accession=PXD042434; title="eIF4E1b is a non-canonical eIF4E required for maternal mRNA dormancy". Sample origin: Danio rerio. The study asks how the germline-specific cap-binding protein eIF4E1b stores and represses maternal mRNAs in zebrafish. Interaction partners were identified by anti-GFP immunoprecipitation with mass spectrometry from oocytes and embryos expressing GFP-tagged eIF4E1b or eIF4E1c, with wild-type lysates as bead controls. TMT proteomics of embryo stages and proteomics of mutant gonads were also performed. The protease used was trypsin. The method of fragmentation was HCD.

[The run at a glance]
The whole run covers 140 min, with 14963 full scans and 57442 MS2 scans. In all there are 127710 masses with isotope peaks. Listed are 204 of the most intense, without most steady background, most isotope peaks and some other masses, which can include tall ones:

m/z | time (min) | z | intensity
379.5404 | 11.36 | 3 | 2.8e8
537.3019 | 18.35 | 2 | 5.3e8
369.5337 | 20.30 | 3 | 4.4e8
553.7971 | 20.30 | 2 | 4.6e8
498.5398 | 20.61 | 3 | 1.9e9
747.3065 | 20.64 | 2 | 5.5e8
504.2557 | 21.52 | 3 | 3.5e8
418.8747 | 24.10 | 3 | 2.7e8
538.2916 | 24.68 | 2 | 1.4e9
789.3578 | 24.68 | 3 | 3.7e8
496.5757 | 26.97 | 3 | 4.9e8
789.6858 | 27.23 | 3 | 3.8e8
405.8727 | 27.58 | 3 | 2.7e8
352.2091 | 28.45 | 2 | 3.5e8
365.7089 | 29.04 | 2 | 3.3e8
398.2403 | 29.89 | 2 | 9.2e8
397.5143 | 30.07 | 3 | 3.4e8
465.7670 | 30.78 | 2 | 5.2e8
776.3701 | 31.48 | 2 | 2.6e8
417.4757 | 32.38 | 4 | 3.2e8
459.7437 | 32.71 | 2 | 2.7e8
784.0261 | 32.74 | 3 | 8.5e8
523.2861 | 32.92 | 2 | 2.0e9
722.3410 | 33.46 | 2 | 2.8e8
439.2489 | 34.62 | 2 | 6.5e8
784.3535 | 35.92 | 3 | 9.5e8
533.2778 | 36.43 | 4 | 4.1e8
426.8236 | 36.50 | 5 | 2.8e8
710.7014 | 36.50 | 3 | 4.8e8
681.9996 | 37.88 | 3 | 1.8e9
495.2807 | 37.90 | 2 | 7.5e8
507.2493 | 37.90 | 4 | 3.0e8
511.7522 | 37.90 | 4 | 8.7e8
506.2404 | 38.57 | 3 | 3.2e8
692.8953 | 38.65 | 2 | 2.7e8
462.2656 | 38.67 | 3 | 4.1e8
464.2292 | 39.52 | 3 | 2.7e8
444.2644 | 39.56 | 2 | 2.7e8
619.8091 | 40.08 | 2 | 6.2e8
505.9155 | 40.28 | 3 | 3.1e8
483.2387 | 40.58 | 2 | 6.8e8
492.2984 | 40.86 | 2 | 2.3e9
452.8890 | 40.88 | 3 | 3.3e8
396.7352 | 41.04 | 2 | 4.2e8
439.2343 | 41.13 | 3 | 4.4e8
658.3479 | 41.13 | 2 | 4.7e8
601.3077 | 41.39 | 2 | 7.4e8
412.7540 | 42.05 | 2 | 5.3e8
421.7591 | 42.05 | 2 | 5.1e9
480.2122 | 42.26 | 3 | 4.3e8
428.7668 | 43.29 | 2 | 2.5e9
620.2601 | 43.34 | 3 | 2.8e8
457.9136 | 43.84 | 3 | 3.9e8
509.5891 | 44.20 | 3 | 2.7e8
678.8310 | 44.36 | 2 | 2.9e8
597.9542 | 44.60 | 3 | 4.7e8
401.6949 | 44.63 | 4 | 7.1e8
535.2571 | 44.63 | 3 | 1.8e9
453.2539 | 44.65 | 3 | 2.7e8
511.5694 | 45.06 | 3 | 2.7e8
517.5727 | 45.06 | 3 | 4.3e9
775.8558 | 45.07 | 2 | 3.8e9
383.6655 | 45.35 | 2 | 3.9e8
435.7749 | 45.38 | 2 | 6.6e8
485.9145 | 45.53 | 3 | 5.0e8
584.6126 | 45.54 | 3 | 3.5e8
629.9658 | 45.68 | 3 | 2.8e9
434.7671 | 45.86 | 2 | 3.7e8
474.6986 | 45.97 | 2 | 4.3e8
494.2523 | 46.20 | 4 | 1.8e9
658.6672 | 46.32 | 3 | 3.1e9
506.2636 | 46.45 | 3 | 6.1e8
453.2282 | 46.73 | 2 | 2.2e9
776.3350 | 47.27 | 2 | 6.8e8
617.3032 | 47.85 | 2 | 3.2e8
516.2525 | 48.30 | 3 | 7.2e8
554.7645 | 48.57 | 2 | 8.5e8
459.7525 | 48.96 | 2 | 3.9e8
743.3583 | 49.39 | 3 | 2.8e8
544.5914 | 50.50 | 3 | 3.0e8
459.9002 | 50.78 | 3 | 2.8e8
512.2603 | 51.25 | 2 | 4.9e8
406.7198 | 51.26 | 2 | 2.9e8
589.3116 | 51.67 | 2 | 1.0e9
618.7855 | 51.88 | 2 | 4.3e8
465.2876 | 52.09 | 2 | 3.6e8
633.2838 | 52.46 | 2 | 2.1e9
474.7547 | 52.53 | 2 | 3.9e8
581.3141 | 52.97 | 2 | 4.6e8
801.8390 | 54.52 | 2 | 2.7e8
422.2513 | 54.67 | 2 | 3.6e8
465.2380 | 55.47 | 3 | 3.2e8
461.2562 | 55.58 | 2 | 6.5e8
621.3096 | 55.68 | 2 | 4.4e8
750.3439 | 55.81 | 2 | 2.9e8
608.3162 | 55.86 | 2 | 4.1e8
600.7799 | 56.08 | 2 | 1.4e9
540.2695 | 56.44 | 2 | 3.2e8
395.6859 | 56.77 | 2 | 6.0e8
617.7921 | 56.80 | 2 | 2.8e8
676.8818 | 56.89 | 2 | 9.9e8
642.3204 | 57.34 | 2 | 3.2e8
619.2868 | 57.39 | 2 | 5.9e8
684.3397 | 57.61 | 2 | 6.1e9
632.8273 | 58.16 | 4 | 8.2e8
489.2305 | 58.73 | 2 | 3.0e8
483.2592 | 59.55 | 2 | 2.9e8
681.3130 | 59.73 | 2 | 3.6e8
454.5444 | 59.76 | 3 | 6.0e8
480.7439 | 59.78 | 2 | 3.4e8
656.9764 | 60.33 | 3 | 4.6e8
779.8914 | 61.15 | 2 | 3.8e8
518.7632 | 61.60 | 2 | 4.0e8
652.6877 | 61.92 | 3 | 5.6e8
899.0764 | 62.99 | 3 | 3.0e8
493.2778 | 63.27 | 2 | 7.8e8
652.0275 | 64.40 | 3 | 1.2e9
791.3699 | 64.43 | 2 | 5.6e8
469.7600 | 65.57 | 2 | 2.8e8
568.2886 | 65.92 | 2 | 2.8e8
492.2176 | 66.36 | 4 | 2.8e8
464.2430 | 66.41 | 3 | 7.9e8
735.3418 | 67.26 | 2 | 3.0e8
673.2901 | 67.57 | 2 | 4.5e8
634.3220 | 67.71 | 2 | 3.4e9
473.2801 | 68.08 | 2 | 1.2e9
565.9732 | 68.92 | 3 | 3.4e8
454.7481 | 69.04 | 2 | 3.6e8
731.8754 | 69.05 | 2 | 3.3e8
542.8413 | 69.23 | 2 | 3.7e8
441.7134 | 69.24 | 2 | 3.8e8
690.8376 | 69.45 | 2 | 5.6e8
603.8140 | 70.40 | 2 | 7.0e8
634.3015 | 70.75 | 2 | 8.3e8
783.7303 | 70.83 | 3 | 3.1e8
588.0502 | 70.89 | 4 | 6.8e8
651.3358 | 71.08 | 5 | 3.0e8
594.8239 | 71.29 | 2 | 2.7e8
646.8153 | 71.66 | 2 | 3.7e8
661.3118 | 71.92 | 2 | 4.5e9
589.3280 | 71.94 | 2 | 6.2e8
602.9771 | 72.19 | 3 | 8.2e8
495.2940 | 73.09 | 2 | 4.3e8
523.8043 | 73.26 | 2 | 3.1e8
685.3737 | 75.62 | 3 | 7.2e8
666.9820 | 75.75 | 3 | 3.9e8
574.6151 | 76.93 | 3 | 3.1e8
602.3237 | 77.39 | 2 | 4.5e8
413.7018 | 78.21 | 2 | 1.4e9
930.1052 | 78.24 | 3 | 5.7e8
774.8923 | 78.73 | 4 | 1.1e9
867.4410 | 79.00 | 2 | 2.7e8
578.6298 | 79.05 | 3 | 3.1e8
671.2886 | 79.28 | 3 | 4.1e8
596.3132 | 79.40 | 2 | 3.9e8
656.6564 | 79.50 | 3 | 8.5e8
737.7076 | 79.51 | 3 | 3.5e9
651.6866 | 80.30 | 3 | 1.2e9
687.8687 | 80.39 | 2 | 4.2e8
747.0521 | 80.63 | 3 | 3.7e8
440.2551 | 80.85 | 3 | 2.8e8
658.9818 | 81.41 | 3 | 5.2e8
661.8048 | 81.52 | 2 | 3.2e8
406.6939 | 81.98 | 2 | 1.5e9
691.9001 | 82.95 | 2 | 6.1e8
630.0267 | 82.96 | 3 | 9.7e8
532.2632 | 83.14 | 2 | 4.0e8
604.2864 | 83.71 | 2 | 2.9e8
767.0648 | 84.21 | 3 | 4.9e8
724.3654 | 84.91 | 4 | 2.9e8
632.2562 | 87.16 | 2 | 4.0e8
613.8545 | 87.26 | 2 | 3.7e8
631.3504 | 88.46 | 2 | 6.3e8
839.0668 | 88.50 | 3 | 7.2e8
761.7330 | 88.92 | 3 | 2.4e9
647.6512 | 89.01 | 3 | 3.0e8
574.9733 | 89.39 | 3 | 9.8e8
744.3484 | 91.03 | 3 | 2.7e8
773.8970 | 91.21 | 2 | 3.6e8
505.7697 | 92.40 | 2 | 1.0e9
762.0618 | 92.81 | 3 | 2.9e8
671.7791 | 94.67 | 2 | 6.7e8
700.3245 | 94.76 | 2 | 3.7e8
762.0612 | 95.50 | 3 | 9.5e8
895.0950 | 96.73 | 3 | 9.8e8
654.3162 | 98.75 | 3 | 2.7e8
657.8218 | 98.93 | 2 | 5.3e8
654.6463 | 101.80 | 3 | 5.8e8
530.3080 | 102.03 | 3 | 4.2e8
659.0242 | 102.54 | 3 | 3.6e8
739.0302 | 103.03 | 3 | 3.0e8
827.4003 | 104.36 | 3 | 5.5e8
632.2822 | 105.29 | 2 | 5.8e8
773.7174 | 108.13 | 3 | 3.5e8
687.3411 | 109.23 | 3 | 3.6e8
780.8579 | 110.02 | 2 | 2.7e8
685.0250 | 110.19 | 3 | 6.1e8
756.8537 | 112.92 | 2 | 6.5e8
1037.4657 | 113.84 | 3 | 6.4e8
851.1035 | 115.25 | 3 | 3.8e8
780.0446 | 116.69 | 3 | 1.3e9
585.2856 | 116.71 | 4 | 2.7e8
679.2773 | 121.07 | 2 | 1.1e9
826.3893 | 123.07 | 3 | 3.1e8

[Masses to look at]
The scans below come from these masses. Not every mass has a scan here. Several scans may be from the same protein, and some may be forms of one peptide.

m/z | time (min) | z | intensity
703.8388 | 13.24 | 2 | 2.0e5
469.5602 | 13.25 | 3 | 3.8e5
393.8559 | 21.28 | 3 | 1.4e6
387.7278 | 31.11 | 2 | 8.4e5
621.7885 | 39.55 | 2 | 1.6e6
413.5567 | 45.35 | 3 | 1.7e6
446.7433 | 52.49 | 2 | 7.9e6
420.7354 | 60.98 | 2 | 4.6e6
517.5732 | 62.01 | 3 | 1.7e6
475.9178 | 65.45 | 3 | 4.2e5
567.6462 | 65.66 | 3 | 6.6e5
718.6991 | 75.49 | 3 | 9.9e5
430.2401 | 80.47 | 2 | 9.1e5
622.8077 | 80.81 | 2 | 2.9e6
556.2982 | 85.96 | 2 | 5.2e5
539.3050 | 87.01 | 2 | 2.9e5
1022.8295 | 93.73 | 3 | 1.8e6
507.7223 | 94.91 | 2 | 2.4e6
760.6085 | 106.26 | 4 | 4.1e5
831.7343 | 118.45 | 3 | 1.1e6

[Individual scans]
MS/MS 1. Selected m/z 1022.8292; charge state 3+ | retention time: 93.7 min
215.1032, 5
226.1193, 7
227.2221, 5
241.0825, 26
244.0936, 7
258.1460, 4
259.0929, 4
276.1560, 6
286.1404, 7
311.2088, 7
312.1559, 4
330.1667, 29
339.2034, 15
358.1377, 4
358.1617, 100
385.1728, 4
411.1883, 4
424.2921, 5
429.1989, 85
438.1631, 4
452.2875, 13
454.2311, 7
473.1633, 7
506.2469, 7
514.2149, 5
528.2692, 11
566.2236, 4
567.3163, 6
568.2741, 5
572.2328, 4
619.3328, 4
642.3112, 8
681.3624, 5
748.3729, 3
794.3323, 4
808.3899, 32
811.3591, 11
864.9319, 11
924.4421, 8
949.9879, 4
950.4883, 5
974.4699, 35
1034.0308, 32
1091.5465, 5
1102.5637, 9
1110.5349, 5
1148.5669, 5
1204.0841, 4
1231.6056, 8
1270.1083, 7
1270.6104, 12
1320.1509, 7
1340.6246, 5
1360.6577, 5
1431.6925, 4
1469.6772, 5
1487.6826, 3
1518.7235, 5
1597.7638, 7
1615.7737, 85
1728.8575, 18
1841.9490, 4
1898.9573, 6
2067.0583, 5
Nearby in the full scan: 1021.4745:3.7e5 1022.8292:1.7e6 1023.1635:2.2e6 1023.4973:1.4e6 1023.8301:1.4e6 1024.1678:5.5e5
Peptide call: (ac)-TDVAVDQNDPAGLLPSAEEKPEELTEEK (confidence 99%)
Source protein: tRNA (uracil(54)-C(5))-methyltransferase (trmt2a, Q7ZVY1)
Fragment ions:
215.1032 → internal-DV
226.1193 → internal-PAG
241.0825 → b2-H2O
244.0936 → internal-DQ
258.1460 → y2-H2O
259.0929 → b2
276.1560 → y2
286.1404 → internal-DVA
330.1667 → a3
339.2034 → internal-PAGL
358.1377 → internal-DQN
358.1617 → b3
385.1728 → internal-PSAE
411.1883 → b4-H2O
429.1989 → b4
452.2875 → internal-PAGLL
473.1633 → internal-DQND
506.2469 → y4
514.2149 → internal-PSAEE
528.2692 → b5
619.3328 → y5
642.3112 → internal-PSAEEK
748.3729 → y6
808.3899 → y14++
864.9319 → y15++
949.9879 → y17++
950.4883 → y17++ isotope
974.4699 → y8
1034.0308 → y19++
1091.5465 → y20++
1102.5637 → y9
1148.5669 → y21++
1204.0841 → y22-NH3++
1231.6056 → y10
1270.1083 → y23++
1270.6104 → y23++ isotope
1360.6577 → y11
1431.6925 → y12
1518.7235 → y13
1597.7638 → y14-H2O
1615.7737 → y14
1728.8575 → y15
1841.9490 → y16
1898.9573 → y17
2067.0583 → y19

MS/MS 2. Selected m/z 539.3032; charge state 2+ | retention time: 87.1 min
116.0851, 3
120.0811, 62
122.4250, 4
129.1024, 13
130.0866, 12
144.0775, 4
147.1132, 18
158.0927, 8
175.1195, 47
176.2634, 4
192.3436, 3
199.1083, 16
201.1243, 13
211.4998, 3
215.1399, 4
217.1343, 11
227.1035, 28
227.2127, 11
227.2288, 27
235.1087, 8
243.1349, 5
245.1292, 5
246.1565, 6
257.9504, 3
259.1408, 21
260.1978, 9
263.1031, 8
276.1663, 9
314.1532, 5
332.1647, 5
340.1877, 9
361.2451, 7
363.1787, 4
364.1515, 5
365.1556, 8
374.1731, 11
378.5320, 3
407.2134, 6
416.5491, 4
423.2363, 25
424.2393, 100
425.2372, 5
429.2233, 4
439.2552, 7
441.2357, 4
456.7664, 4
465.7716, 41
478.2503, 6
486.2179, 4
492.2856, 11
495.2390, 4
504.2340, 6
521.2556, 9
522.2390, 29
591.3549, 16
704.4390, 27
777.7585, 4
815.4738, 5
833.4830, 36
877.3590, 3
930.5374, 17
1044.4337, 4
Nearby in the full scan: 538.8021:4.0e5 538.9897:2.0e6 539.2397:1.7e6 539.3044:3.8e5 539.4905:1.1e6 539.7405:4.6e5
Peptide call: FPEIVMTLK (confidence 99%)
Source protein: Protein HIRA (hira, A2CEX6)
Fragment ions:
120.0811 → Imm-F
129.1024 → y1-H2O
130.0866 → y1-NH3
147.1132 → y1
217.1343 → a2
245.1292 → b2
260.1978 → y2
314.1532 → internal-VMT-H2O
332.1647 → internal-VMT
340.1877 → internal-PEI
361.2451 → y3
374.1731 → b3
439.2552 → internal-PEIV
456.7664 → y8-H2O++
465.7716 → y8++
492.2856 → y4
591.3549 → y5
704.4390 → y6
815.4738 → y7-H2O
833.4830 → y7
930.5374 → y8

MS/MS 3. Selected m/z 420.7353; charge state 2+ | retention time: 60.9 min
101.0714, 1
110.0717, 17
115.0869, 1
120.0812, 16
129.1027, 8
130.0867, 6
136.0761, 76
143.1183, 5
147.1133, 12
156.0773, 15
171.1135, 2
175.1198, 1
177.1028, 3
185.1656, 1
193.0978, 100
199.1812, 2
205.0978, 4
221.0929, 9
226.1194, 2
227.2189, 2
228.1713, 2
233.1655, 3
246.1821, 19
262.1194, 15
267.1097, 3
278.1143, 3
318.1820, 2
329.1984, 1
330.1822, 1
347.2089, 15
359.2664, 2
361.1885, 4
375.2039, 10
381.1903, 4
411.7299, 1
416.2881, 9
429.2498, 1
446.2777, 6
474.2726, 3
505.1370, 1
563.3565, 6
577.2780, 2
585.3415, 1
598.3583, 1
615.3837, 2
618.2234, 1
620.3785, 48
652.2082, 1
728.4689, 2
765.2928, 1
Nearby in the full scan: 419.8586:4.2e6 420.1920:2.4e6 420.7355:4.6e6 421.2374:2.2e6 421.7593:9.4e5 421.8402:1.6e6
Peptide call: GYGFGIVK (confidence 99%)
Source protein: Non-selective voltage-gated ion channel VDAC3 (zgc:56235, Q7ZV39)
Fragment ions:
120.0812 → Imm-F
129.1027 → y1-H2O
130.0867 → y1-NH3
136.0761 → Imm-Y
143.1183 → internal-GI-CO
147.1133 → y1
171.1135 → internal-GI
177.1028 → internal-GF-CO
193.0978 → a2
205.0978 → internal-GF
221.0929 → b2
228.1713 → y2-H2O
246.1821 → y2
262.1194 → internal-GFG
278.1143 → b3
318.1820 → internal-FGI
359.2664 → y3
375.2039 → internal-GFGI
411.7299 → parent-H2O++
416.2881 → y4
563.3565 → y5
577.2780 → b6-H2O
620.3785 → y6

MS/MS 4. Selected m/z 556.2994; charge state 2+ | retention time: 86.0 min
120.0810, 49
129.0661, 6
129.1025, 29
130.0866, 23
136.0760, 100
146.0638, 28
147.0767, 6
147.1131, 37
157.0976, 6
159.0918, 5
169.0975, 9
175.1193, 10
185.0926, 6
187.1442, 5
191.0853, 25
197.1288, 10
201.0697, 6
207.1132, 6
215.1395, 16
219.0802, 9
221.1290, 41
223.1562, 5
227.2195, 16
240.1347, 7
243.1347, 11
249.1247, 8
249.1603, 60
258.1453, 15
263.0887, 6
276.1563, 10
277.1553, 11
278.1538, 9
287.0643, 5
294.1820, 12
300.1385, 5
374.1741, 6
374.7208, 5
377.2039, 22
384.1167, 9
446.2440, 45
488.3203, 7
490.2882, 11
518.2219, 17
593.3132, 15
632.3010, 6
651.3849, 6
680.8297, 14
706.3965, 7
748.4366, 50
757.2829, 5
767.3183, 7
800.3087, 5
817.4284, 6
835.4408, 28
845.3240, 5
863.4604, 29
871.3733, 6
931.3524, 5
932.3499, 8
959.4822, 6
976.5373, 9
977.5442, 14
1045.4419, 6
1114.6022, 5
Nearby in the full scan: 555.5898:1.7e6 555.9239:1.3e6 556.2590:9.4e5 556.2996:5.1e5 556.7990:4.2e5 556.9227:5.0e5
Peptide call: YIEIFPAMK (confidence 99%)
Source protein: G-rich RNA sequence-binding factor 1 (grsf1, F8W4V6)
Fragment ions:
120.0810 → Imm-F
129.1025 → y1-H2O
130.0866 → y1-NH3
136.0760 → Imm-Y
147.1131 → y1
249.1603 → a2
277.1553 → b2
278.1538 → y2
300.1385 → internal-PAM
446.2440 → y4
593.3132 → y5
706.3965 → y6
817.4284 → y7-H2O
835.4408 → y7

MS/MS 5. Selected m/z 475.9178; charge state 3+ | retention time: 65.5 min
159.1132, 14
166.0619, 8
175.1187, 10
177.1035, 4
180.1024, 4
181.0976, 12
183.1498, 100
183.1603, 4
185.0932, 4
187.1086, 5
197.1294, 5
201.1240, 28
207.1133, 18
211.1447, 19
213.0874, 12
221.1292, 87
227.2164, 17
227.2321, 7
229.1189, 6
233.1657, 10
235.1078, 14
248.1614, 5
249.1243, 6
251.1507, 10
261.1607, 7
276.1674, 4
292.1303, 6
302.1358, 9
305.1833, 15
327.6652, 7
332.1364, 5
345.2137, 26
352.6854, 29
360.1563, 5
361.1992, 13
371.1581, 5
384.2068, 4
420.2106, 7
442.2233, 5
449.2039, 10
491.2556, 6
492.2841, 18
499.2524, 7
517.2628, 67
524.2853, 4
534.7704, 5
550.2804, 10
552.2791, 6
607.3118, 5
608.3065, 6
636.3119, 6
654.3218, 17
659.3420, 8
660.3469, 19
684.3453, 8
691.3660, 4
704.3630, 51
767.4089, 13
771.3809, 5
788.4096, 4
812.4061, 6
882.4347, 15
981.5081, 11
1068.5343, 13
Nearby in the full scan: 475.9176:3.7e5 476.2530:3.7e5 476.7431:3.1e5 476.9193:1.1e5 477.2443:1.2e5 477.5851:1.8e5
Peptide call: PIFSVDIHPDGTK (confidence 99%)
Source protein: Protein HIRA (hira, A2CEX6)
Fragment ions:
183.1498 → a2
211.1447 → b2
248.1614 → y2
302.1358 → internal-SVD
305.1833 → y3
327.6652 → y6++
371.1581 → internal-PDGT
384.2068 → y7++
420.2106 → y4
449.2039 → internal-FSVD
491.2556 → y9++
499.2524 → y5-H2O
517.2628 → y5
534.7704 → y10++
552.2791 → b10-H2O++
608.3065 → y11++
636.3119 → y6-H2O
654.3218 → y6
659.3420 → b6
767.4089 → y7
882.4347 → y8
981.5081 → y9
1068.5343 → y10

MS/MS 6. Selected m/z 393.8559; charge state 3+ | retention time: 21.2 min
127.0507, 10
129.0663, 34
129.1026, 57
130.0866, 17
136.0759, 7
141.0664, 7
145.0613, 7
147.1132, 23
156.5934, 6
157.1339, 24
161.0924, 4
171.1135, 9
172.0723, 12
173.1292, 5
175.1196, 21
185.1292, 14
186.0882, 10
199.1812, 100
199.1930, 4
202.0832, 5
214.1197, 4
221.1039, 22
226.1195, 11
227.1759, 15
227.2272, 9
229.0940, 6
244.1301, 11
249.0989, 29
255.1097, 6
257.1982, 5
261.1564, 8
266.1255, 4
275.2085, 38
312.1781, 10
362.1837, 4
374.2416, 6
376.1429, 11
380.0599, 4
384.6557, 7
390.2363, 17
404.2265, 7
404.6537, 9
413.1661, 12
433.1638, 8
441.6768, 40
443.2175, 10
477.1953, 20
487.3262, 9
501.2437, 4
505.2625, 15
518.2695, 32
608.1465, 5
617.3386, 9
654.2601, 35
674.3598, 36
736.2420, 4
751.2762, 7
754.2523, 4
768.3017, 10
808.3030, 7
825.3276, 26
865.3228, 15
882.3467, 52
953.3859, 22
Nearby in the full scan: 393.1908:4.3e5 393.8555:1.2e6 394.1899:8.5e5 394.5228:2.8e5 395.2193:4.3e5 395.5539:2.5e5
Peptide call: IIAGGNC[+45.9877]DDKK (confidence 90%)
Source protein: Delta-1-pyrroline-5-carboxylate dehydrogenase, mitochondrial (aldh4a1, Q7SY23)
Fragment ions:
129.0663 → internal-AG
129.1026 → y1-H2O
130.0866 → y1-NH3
147.1132 → y1
157.1339 → internal-IA-CO
172.0723 → internal-GN
185.1292 → internal-IA
186.0882 → internal-AGG
199.1812 → a2
227.1759 → b2
229.0940 → internal-GGN
244.1301 → y4-H2O++
257.1982 → y2-H2O
275.2085 → y2
376.1429 → y6-NH3++
380.0599 → internal-C[+45.9877]DD
384.6557 → y6++
390.2363 → y3
404.6537 → y7-NH3++
413.1661 → y7++
433.1638 → y8-NH3++
441.6768 → y8++
477.1953 → y9++
505.2625 → y4
654.2601 → y5
751.2762 → y6-NH3
768.3017 → y6
808.3030 → y7-NH3
825.3276 → y7
865.3228 → y8-NH3
882.3467 → y8
953.3859 → y9

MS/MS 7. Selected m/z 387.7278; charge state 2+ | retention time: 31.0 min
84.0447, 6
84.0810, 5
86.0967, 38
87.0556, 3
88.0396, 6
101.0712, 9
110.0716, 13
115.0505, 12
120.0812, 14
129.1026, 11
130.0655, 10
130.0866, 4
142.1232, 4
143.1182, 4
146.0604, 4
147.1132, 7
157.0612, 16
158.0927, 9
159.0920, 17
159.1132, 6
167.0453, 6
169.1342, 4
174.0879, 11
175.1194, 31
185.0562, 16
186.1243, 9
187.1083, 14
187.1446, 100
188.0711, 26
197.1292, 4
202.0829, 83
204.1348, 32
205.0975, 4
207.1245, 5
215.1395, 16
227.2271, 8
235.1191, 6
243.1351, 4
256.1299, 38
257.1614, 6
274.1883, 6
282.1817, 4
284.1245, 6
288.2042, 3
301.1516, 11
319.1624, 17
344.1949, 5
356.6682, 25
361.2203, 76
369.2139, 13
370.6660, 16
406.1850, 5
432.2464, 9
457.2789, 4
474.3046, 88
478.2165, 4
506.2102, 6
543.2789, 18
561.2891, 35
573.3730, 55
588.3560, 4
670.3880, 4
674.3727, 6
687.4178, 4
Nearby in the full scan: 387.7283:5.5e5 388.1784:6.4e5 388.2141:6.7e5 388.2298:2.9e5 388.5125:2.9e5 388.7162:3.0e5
Peptide call: SNVLSVR (confidence 99%)
Source protein: tRNA (uracil(54)-C(5))-methyltransferase (trmt2a, Q7ZVY1)
Fragment ions:
86.0967 → Imm-L/I
87.0556 → Imm-N
158.0927 → y1-NH3
159.1132 → internal-SV-CO
174.0879 → a2
175.1194 → y1
185.0562 → b2-NH3
187.1083 → internal-SV
202.0829 → b2
257.1614 → y2-NH3
274.1883 → y2
284.1245 → b3-NH3
301.1516 → b3
344.1949 → y3-NH3
361.2203 → y3
457.2789 → y4-NH3
474.3046 → y4
573.3730 → y5
670.3880 → y6-NH3
687.4178 → y6

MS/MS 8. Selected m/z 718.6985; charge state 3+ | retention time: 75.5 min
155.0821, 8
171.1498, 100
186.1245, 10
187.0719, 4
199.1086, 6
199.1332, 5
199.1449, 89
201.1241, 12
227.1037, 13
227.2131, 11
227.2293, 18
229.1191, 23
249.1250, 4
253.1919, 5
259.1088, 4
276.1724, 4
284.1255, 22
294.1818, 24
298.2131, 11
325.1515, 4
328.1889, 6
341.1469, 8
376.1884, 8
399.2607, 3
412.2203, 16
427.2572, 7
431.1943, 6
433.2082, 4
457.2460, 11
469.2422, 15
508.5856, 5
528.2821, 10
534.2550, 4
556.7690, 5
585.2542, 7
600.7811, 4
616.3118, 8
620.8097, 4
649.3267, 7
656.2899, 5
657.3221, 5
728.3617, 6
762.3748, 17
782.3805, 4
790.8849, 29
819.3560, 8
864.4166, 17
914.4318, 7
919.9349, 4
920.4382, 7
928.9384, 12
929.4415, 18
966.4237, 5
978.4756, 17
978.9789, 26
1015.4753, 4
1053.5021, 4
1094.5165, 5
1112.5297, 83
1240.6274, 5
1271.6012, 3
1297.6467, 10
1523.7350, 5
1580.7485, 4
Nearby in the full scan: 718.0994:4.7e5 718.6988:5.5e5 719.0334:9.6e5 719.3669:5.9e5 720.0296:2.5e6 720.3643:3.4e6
Peptide call: VVVEFGPEGKPTGEAEAYFK (confidence 99%)
Source protein: G-rich RNA sequence-binding factor 1 (grsf1, F8W4V6)
Fragment ions:
155.0821 → internal-GP
171.1498 → a2
186.1245 → internal-GK
187.0719 → internal-EG
199.1086 → internal-PT
199.1449 → b2
201.1241 → internal-VE-CO
227.1037 → internal-PE
229.1191 → internal-VE
276.1724 → y2-H2O
284.1255 → internal-GPE
294.1818 → y2
298.2131 → b3
328.1889 → internal-VVE
341.1469 → internal-GPEG
376.1884 → internal-VEF
399.2607 → a4
412.2203 → internal-PEGK
427.2572 → b4
431.1943 → internal-EFGP
433.2082 → internal-VEFG
457.2460 → y3
528.2821 → y4
556.7690 → y10++
585.2542 → internal-PTGEAE
620.8097 → y11++
649.3267 → y12++
657.3221 → y5
728.3617 → y6
762.3748 → y14++
782.3805 → y15-NH3++
790.8849 → y15++
864.4166 → y16++
914.4318 → y8
919.9349 → y17-H2O++
920.4382 → y17-H2O++ isotope
928.9384 → y17++
929.4415 → y17++ isotope
978.4756 → y18++
978.9789 → y18++ isotope
1015.4753 → y9
1094.5165 → y10-H2O
1112.5297 → y10
1240.6274 → y11
1297.6467 → y12
1523.7350 → y14
1580.7485 → y15

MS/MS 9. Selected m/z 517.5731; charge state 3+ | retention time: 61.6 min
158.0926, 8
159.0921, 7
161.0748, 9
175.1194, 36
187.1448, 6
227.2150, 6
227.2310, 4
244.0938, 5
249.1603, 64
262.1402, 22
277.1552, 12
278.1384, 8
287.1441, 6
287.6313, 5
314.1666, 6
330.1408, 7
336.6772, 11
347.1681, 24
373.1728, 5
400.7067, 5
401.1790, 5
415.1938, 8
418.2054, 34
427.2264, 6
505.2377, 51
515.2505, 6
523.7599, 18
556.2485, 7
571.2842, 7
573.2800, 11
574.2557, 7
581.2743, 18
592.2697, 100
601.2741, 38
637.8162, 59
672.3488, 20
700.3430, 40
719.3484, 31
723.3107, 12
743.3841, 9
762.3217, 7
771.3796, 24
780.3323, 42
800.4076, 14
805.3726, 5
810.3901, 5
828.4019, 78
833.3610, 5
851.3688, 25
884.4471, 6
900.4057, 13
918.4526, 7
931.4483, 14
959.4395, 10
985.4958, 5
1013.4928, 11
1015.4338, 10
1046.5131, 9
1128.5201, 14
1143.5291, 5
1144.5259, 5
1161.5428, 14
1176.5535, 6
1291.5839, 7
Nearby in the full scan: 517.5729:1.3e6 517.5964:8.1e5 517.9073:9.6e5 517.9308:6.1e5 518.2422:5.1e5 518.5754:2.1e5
Peptide call: unknown

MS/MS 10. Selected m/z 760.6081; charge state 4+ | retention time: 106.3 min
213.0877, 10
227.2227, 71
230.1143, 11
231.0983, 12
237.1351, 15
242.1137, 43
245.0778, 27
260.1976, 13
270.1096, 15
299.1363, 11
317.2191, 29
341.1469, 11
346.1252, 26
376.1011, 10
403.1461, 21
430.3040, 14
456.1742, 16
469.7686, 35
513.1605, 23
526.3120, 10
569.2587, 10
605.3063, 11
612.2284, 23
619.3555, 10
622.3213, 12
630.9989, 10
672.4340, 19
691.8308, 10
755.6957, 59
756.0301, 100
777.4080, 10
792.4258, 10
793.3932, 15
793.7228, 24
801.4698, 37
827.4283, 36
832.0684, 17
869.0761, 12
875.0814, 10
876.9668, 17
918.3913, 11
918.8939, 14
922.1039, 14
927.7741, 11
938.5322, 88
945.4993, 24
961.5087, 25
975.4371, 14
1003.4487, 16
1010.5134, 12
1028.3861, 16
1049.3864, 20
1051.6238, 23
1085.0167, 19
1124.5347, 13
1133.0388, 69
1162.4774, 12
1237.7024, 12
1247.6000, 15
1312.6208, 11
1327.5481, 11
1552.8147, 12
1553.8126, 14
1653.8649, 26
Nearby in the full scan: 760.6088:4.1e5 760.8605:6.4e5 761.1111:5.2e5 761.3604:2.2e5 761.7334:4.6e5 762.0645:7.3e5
Peptide call: TSAGTEDLPC[+45.9877]EHVTGEEWIHEELLGLK (confidence 90%)
Source protein: tRNA (uracil(54)-C(5))-methyltransferase (trmt2a, Q7ZVY1)
Fragment ions:
213.0877 → internal-TE-H2O
230.1143 → internal-AGT
231.0983 → internal-TE
237.1351 → internal-HV
242.1137 → b3-H2O
245.0778 → internal-ED
260.1976 → y2
299.1363 → b4-H2O
317.2191 → y3
346.1252 → internal-TED
376.1011 → internal-PC[+45.9877]E
403.1461 → internal-GTED
430.3040 → y4
469.7686 → y8++
513.1605 → internal-PC[+45.9877]EH
526.3120 → y9++
612.2284 → internal-PC[+45.9877]EHV
619.3555 → y10++
672.4340 → y6
755.6957 → y19+++
756.0301 → y19+++ isotope
793.3932 → y20+++
793.7228 → y20+++ isotope
801.4698 → y7
827.4283 → y14++
876.9668 → y15++
938.5322 → y8
945.4993 → y16++
1051.6238 → y9
1124.5347 → y19-NH3++
1133.0388 → y19++
1237.7024 → y10
1552.8147 → y13
1553.8126 → y13 isotope
1653.8649 → y14

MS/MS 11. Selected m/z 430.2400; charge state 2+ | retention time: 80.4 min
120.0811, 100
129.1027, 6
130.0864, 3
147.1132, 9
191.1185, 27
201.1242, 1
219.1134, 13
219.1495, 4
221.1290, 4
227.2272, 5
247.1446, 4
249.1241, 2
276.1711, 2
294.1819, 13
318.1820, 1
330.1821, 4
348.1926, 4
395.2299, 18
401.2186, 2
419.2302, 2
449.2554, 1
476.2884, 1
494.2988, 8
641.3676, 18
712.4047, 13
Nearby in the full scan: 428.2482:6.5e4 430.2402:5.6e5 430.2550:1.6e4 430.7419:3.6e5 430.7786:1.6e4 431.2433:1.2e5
Peptide call: FAFVTFK (confidence 99%)
Source protein: tRNA (uracil(54)-C(5))-methyltransferase (trmt2a, Q7ZVY1)
Fragment ions:
120.0811 → Imm-F
129.1027 → y1-H2O
130.0864 → y1-NH3
147.1132 → y1
191.1185 → a2
201.1242 → internal-VT
219.1134 → b2
219.1495 → internal-FV-CO
221.1290 → internal-TF-CO
247.1446 → internal-FV
249.1241 → internal-TF
276.1711 → y2-H2O
294.1819 → y2
318.1820 → internal-AFV
348.1926 → y6-NH3++
395.2299 → y3
419.2302 → internal-AFVT
476.2884 → y4-H2O
494.2988 → y4
641.3676 → y5
712.4047 → y6

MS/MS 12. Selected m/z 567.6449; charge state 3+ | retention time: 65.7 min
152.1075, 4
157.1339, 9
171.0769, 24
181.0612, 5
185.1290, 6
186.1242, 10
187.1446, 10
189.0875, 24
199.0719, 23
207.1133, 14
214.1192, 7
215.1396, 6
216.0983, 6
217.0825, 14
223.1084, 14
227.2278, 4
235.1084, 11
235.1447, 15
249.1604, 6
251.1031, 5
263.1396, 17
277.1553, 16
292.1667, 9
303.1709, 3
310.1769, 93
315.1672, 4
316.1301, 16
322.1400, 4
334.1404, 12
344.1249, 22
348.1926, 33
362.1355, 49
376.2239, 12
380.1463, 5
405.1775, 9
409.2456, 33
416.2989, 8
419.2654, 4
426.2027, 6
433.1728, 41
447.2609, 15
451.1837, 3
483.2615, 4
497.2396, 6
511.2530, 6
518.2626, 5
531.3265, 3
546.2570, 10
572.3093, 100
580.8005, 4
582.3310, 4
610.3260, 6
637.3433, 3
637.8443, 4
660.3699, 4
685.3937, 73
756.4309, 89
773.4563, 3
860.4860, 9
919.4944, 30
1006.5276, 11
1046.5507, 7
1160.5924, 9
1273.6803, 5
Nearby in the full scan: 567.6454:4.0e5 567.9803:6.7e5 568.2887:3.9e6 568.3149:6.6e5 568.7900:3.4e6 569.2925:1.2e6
Peptide call: LTNVLNGESLEDIRK (confidence 99%)
Source protein: Protein HIRA (hira, A2CEX6)
Fragment ions:
187.1446 → a2
215.1396 → b2
416.2989 → y3
531.3265 → y4
580.8005 → y10++
637.3433 → y11++
637.8443 → y11++ isotope
660.3699 → y5
756.4309 → y6-NH3
773.4563 → y6
860.4860 → y7
1046.5507 → y9
1160.5924 → y10
1273.6803 → y11
Likely also present: ESYAIYVYK/2 at m/z 568.29, with b2 217.0825, y2 310.1769, b3 380.1463, y3 409.2456, b4 451.1837, y4 572.3093, y5 685.3937, y7 919.4944, y8 1006.5276

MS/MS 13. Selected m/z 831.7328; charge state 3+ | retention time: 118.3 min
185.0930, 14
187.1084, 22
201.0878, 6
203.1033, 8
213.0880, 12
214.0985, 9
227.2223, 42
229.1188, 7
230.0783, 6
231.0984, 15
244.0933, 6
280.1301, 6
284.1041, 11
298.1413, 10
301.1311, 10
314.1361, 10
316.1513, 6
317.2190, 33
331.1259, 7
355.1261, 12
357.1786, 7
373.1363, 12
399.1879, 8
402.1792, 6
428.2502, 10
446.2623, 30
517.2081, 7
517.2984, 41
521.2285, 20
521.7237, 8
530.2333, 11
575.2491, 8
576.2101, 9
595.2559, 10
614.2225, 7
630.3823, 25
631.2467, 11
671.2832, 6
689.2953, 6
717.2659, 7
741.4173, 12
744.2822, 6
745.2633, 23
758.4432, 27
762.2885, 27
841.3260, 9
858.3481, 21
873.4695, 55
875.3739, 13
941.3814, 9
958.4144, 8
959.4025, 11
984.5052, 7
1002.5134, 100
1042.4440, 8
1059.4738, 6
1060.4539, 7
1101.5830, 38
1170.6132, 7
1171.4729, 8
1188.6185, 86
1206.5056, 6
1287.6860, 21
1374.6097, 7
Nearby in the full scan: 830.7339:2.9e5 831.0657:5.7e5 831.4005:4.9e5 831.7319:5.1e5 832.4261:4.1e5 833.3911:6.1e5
Peptide call: WNTDNMLTTEVSVEDQLAEGLK (confidence 99%)
Source protein: Non-selective voltage-gated ion channel VDAC3 (zgc:56235, Q7ZV39)
Fragment ions:
185.0930 → internal-TT-H2O
187.1084 → internal-VS
201.0878 → internal-AE
203.1033 → internal-TT
213.0880 → internal-TE-H2O
229.1188 → internal-EV
230.0783 → internal-DN
231.0984 → internal-TE
244.0933 → internal-DQ
284.1041 → b2-NH3
298.1413 → internal-EVS-H2O
301.1311 → b2
316.1513 → internal-EVS
317.2190 → y3
331.1259 → internal-NTD
355.1261 → internal-EDQ-H2O
357.1786 → internal-DQL
373.1363 → internal-EDQ
402.1792 → b3
428.2502 → y4-H2O
446.2623 → y4
517.2081 → b4
517.2984 → y5
614.2225 → b5-NH3
630.3823 → y6
631.2467 → b5
741.4173 → y7-NH3
744.2822 → b6-H2O
745.2633 → b6-NH3
758.4432 → y7
762.2885 → b6
858.3481 → b7-NH3
873.4695 → y8
875.3739 → b7
958.4144 → b8-H2O
959.4025 → b8-NH3
984.5052 → y9-H2O
1002.5134 → y9
1059.4738 → b9-H2O
1060.4539 → b9-NH3
1101.5830 → y10
1170.6132 → y11-H2O
1188.6185 → y11
1206.5056 → b10
1287.6860 → y12
1374.6097 → b12-H2O

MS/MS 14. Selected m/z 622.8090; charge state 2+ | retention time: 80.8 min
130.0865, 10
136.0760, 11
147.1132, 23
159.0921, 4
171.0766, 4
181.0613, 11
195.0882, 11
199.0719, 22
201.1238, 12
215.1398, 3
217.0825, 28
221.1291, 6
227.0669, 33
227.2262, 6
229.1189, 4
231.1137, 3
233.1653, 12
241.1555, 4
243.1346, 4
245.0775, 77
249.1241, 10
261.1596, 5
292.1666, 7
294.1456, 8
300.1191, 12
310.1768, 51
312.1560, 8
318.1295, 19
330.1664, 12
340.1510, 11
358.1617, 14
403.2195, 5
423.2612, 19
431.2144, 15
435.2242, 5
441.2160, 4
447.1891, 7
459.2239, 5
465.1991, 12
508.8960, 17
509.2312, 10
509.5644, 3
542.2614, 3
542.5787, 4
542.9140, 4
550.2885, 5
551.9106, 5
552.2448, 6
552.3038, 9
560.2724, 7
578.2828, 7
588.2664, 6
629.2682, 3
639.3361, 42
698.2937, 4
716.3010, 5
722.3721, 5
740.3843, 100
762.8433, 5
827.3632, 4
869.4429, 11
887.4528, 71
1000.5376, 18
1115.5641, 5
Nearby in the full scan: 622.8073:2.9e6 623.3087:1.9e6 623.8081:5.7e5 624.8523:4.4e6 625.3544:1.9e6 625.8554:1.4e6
Peptide call: EDLFTSEIYK (confidence 99%)
Source protein: tRNA (uracil(54)-C(5))-methyltransferase (trmt2a, Q7ZVY1)
Fragment ions:
130.0865 → y1-NH3
136.0760 → Imm-Y
147.1132 → y1
201.1238 → internal-DL-CO
215.1398 → internal-EI-CO
217.0825 → a2
221.1291 → internal-FT-CO
227.0669 → b2-H2O
229.1189 → internal-DL
231.1137 → internal-FT-H2O
233.1653 → internal-LF-CO
243.1346 → internal-EI
245.0775 → b2
249.1241 → internal-FT
261.1596 → internal-LF
292.1666 → y2-H2O
300.1191 → internal-TSE-H2O
310.1768 → y2
318.1295 → internal-TSE
330.1664 → a3
340.1510 → b3-H2O
358.1617 → b3
423.2612 → y3
431.2144 → internal-TSEI
435.2242 → y7-H2O++
465.1991 → internal-FTSE
552.3038 → y4
588.2664 → b5-H2O
639.3361 → y5
722.3721 → y6-H2O
740.3843 → y6
869.4429 → y7-H2O
887.4528 → y7
1000.5376 → y8
1115.5641 → y9

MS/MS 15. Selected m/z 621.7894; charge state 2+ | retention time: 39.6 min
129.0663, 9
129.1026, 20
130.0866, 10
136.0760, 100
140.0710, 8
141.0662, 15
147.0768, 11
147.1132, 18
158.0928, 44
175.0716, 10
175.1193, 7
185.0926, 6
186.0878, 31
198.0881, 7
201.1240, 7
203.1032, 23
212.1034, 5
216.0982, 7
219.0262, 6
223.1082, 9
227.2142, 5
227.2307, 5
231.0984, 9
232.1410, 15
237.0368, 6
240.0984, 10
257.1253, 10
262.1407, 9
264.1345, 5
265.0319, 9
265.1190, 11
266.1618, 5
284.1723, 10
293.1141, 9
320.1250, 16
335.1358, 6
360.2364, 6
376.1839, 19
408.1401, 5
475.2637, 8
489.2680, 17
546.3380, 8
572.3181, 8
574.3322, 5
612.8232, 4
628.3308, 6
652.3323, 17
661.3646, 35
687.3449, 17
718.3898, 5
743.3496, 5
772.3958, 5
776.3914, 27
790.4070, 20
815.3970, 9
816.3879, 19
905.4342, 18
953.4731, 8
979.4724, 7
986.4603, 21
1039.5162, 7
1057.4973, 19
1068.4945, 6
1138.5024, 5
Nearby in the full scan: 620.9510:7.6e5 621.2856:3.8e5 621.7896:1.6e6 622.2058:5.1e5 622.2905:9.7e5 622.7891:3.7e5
Peptide call: NAAGNYYINDK (confidence 90%)
Source protein: Delta-1-pyrroline-5-carboxylate dehydrogenase, mitochondrial (aldh4a1, Q7SY23)
Fragment ions:
129.0663 → internal-AG
129.1026 → y1-H2O
130.0866 → y1-NH3
136.0760 → Imm-Y
147.1132 → y1
158.0928 → a2
186.0878 → b2
240.0984 → b3-NH3
257.1253 → b3
262.1407 → y2
335.1358 → internal-GNY
376.1839 → y3
489.2680 → y4
652.3323 → y5
815.3970 → y6
986.4603 → y8
1057.4973 → y9

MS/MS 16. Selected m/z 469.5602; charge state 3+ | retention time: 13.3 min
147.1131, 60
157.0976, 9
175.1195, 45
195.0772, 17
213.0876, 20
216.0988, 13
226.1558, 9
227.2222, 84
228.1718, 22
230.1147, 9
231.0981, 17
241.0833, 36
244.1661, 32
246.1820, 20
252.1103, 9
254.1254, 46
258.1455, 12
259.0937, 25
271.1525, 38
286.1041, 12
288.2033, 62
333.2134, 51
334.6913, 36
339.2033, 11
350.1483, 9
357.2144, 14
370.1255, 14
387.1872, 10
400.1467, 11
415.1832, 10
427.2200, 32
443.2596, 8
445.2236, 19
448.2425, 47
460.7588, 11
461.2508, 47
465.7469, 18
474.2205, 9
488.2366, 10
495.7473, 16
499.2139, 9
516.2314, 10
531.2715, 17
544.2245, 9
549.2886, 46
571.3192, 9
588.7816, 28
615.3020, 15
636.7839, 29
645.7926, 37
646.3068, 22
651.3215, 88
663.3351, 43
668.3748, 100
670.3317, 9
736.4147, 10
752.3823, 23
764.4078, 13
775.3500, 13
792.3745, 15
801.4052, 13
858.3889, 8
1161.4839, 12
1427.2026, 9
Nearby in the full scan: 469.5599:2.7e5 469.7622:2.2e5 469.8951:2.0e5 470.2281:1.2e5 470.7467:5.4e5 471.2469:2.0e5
Peptide call: VKEEEENTDSVK (confidence 99%)
Source protein: Lysine-rich nucleolar protein 1 (knop1, B8A4H3)
Fragment ions:
147.1131 → y1
228.1718 → b2
246.1820 → y2
333.2134 → y3
339.2033 → b3-H2O
357.2144 → b3
387.1872 → internal-KEE
448.2425 → y4
516.2314 → internal-KEEE
531.2715 → y5-H2O
549.2886 → y5
615.3020 → b5
645.7926 → y11-NH3++
646.3068 → y6-NH3
663.3351 → y6
775.3500 → y7-NH3
792.3745 → y7
858.3889 → b7
1161.4839 → b10

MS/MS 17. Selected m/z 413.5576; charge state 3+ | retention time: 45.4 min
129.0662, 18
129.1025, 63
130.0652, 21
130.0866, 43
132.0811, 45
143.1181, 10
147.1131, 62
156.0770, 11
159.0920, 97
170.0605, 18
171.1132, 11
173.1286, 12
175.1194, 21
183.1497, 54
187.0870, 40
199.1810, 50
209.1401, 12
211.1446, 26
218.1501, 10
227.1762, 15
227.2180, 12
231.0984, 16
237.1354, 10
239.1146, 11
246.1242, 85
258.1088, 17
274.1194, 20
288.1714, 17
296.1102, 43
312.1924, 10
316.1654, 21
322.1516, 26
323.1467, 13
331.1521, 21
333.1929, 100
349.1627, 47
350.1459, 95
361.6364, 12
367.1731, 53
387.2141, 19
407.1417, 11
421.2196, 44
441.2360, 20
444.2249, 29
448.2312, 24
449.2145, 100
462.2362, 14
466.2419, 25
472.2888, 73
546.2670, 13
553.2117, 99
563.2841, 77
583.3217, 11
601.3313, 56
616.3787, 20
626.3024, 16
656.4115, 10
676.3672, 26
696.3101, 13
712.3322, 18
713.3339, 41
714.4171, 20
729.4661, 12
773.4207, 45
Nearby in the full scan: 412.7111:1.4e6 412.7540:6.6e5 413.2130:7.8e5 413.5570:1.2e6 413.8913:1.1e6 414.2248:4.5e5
Peptide call: QTHVPLTEWK (confidence 99%)
Source protein: Delta-1-pyrroline-5-carboxylate dehydrogenase, mitochondrial (aldh4a1, Q7SY23)
Fragment ions:
129.1025 → y1-H2O
130.0866 → y1-NH3
147.1131 → y1
159.0920 → Imm-W
183.1497 → internal-PL-CO
209.1401 → internal-HV-CO
211.1446 → internal-PL
231.0984 → internal-TE
237.1354 → internal-HV
239.1146 → internal-TH
312.1924 → internal-PLT
316.1654 → y2-NH3
333.1929 → y2
349.1627 → b3-H2O
350.1459 → b3-NH3
367.1731 → b3
387.2141 → y6++
441.2360 → internal-PLTE
444.2249 → y3-H2O
448.2312 → b4-H2O
449.2145 → b4-NH3
462.2362 → y3
466.2419 → b4
546.2670 → b5-NH3
773.4207 → y6

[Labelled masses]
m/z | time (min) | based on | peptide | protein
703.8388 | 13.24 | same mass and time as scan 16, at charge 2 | VKEEEENTDSVK | knop1
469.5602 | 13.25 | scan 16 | VKEEEENTDSVK | knop1
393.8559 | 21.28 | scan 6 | IIAGGNC[+45.9877]DDKK | aldh4a1
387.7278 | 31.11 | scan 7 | SNVLSVR | trmt2a
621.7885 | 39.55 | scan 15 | NAAGNYYINDK | aldh4a1
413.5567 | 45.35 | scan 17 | QTHVPLTEWK | aldh4a1
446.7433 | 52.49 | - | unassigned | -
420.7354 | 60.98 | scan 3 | GYGFGIVK | Non-selective voltage-gated ion channel VDAC3 (Q7ZV39)
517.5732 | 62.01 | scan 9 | unassigned | -
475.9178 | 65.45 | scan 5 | PIFSVDIHPDGTK | hira
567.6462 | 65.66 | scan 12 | LTNVLNGESLEDIRK | hira
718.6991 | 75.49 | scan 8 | VVVEFGPEGKPTGEAEAYFK | grsf1
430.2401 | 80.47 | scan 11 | FAFVTFK | trmt2a
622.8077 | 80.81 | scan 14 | EDLFTSEIYK | trmt2a
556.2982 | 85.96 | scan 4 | YIEIFPAMK | grsf1
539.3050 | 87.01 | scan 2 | FPEIVMTLK | hira
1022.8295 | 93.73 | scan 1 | (ac)-TDVAVDQNDPAGLLPSAEEKPEELTEEK | trmt2a
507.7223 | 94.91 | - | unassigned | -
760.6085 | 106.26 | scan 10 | TSAGTEDLPC[+45.9877]EHVTGEEWIHEELLGLK | trmt2a
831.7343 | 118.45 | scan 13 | WNTDNMLTTEVSVEDQLAEGLK | Non-selective voltage-gated ion channel VDAC3 (Q7ZV39)

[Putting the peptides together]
- Scans 1, 7, 10, 11 and 14: 5 peptides of tRNA (uracil(54)-C(5))-methyltransferase (trmt2a, Q7ZVY1). These scans cover residues 2-29, 66-75, 112-118, 137-143 and 397-423 of its 619 residues.
- Scans 2, 5 and 12: 3 peptides of Protein HIRA (hira, A2CEX6). These scans cover residues 15-27, 163-171 and 429-443 of its 1010 residues.
- Scans 3 and 13: 2 peptides of Non-selective voltage-gated ion channel VDAC3 (zgc:56235, Q7ZV39). These scans cover residues 21-28 and 75-96 of its 281 residues.
- Scans 4 and 8: 2 peptides of G-rich RNA sequence-binding factor 1 (grsf1, F8W4V6). These scans cover residues 281-289 and 350-369 of its 403 residues.
- Scans 6, 15 and 17: 3 peptides of Delta-1-pyrroline-5-carboxylate dehydrogenase, mitochondrial (aldh4a1, Q7SY23). These scans cover residues 408-418, 492-502 and 542-551 of its 556 residues.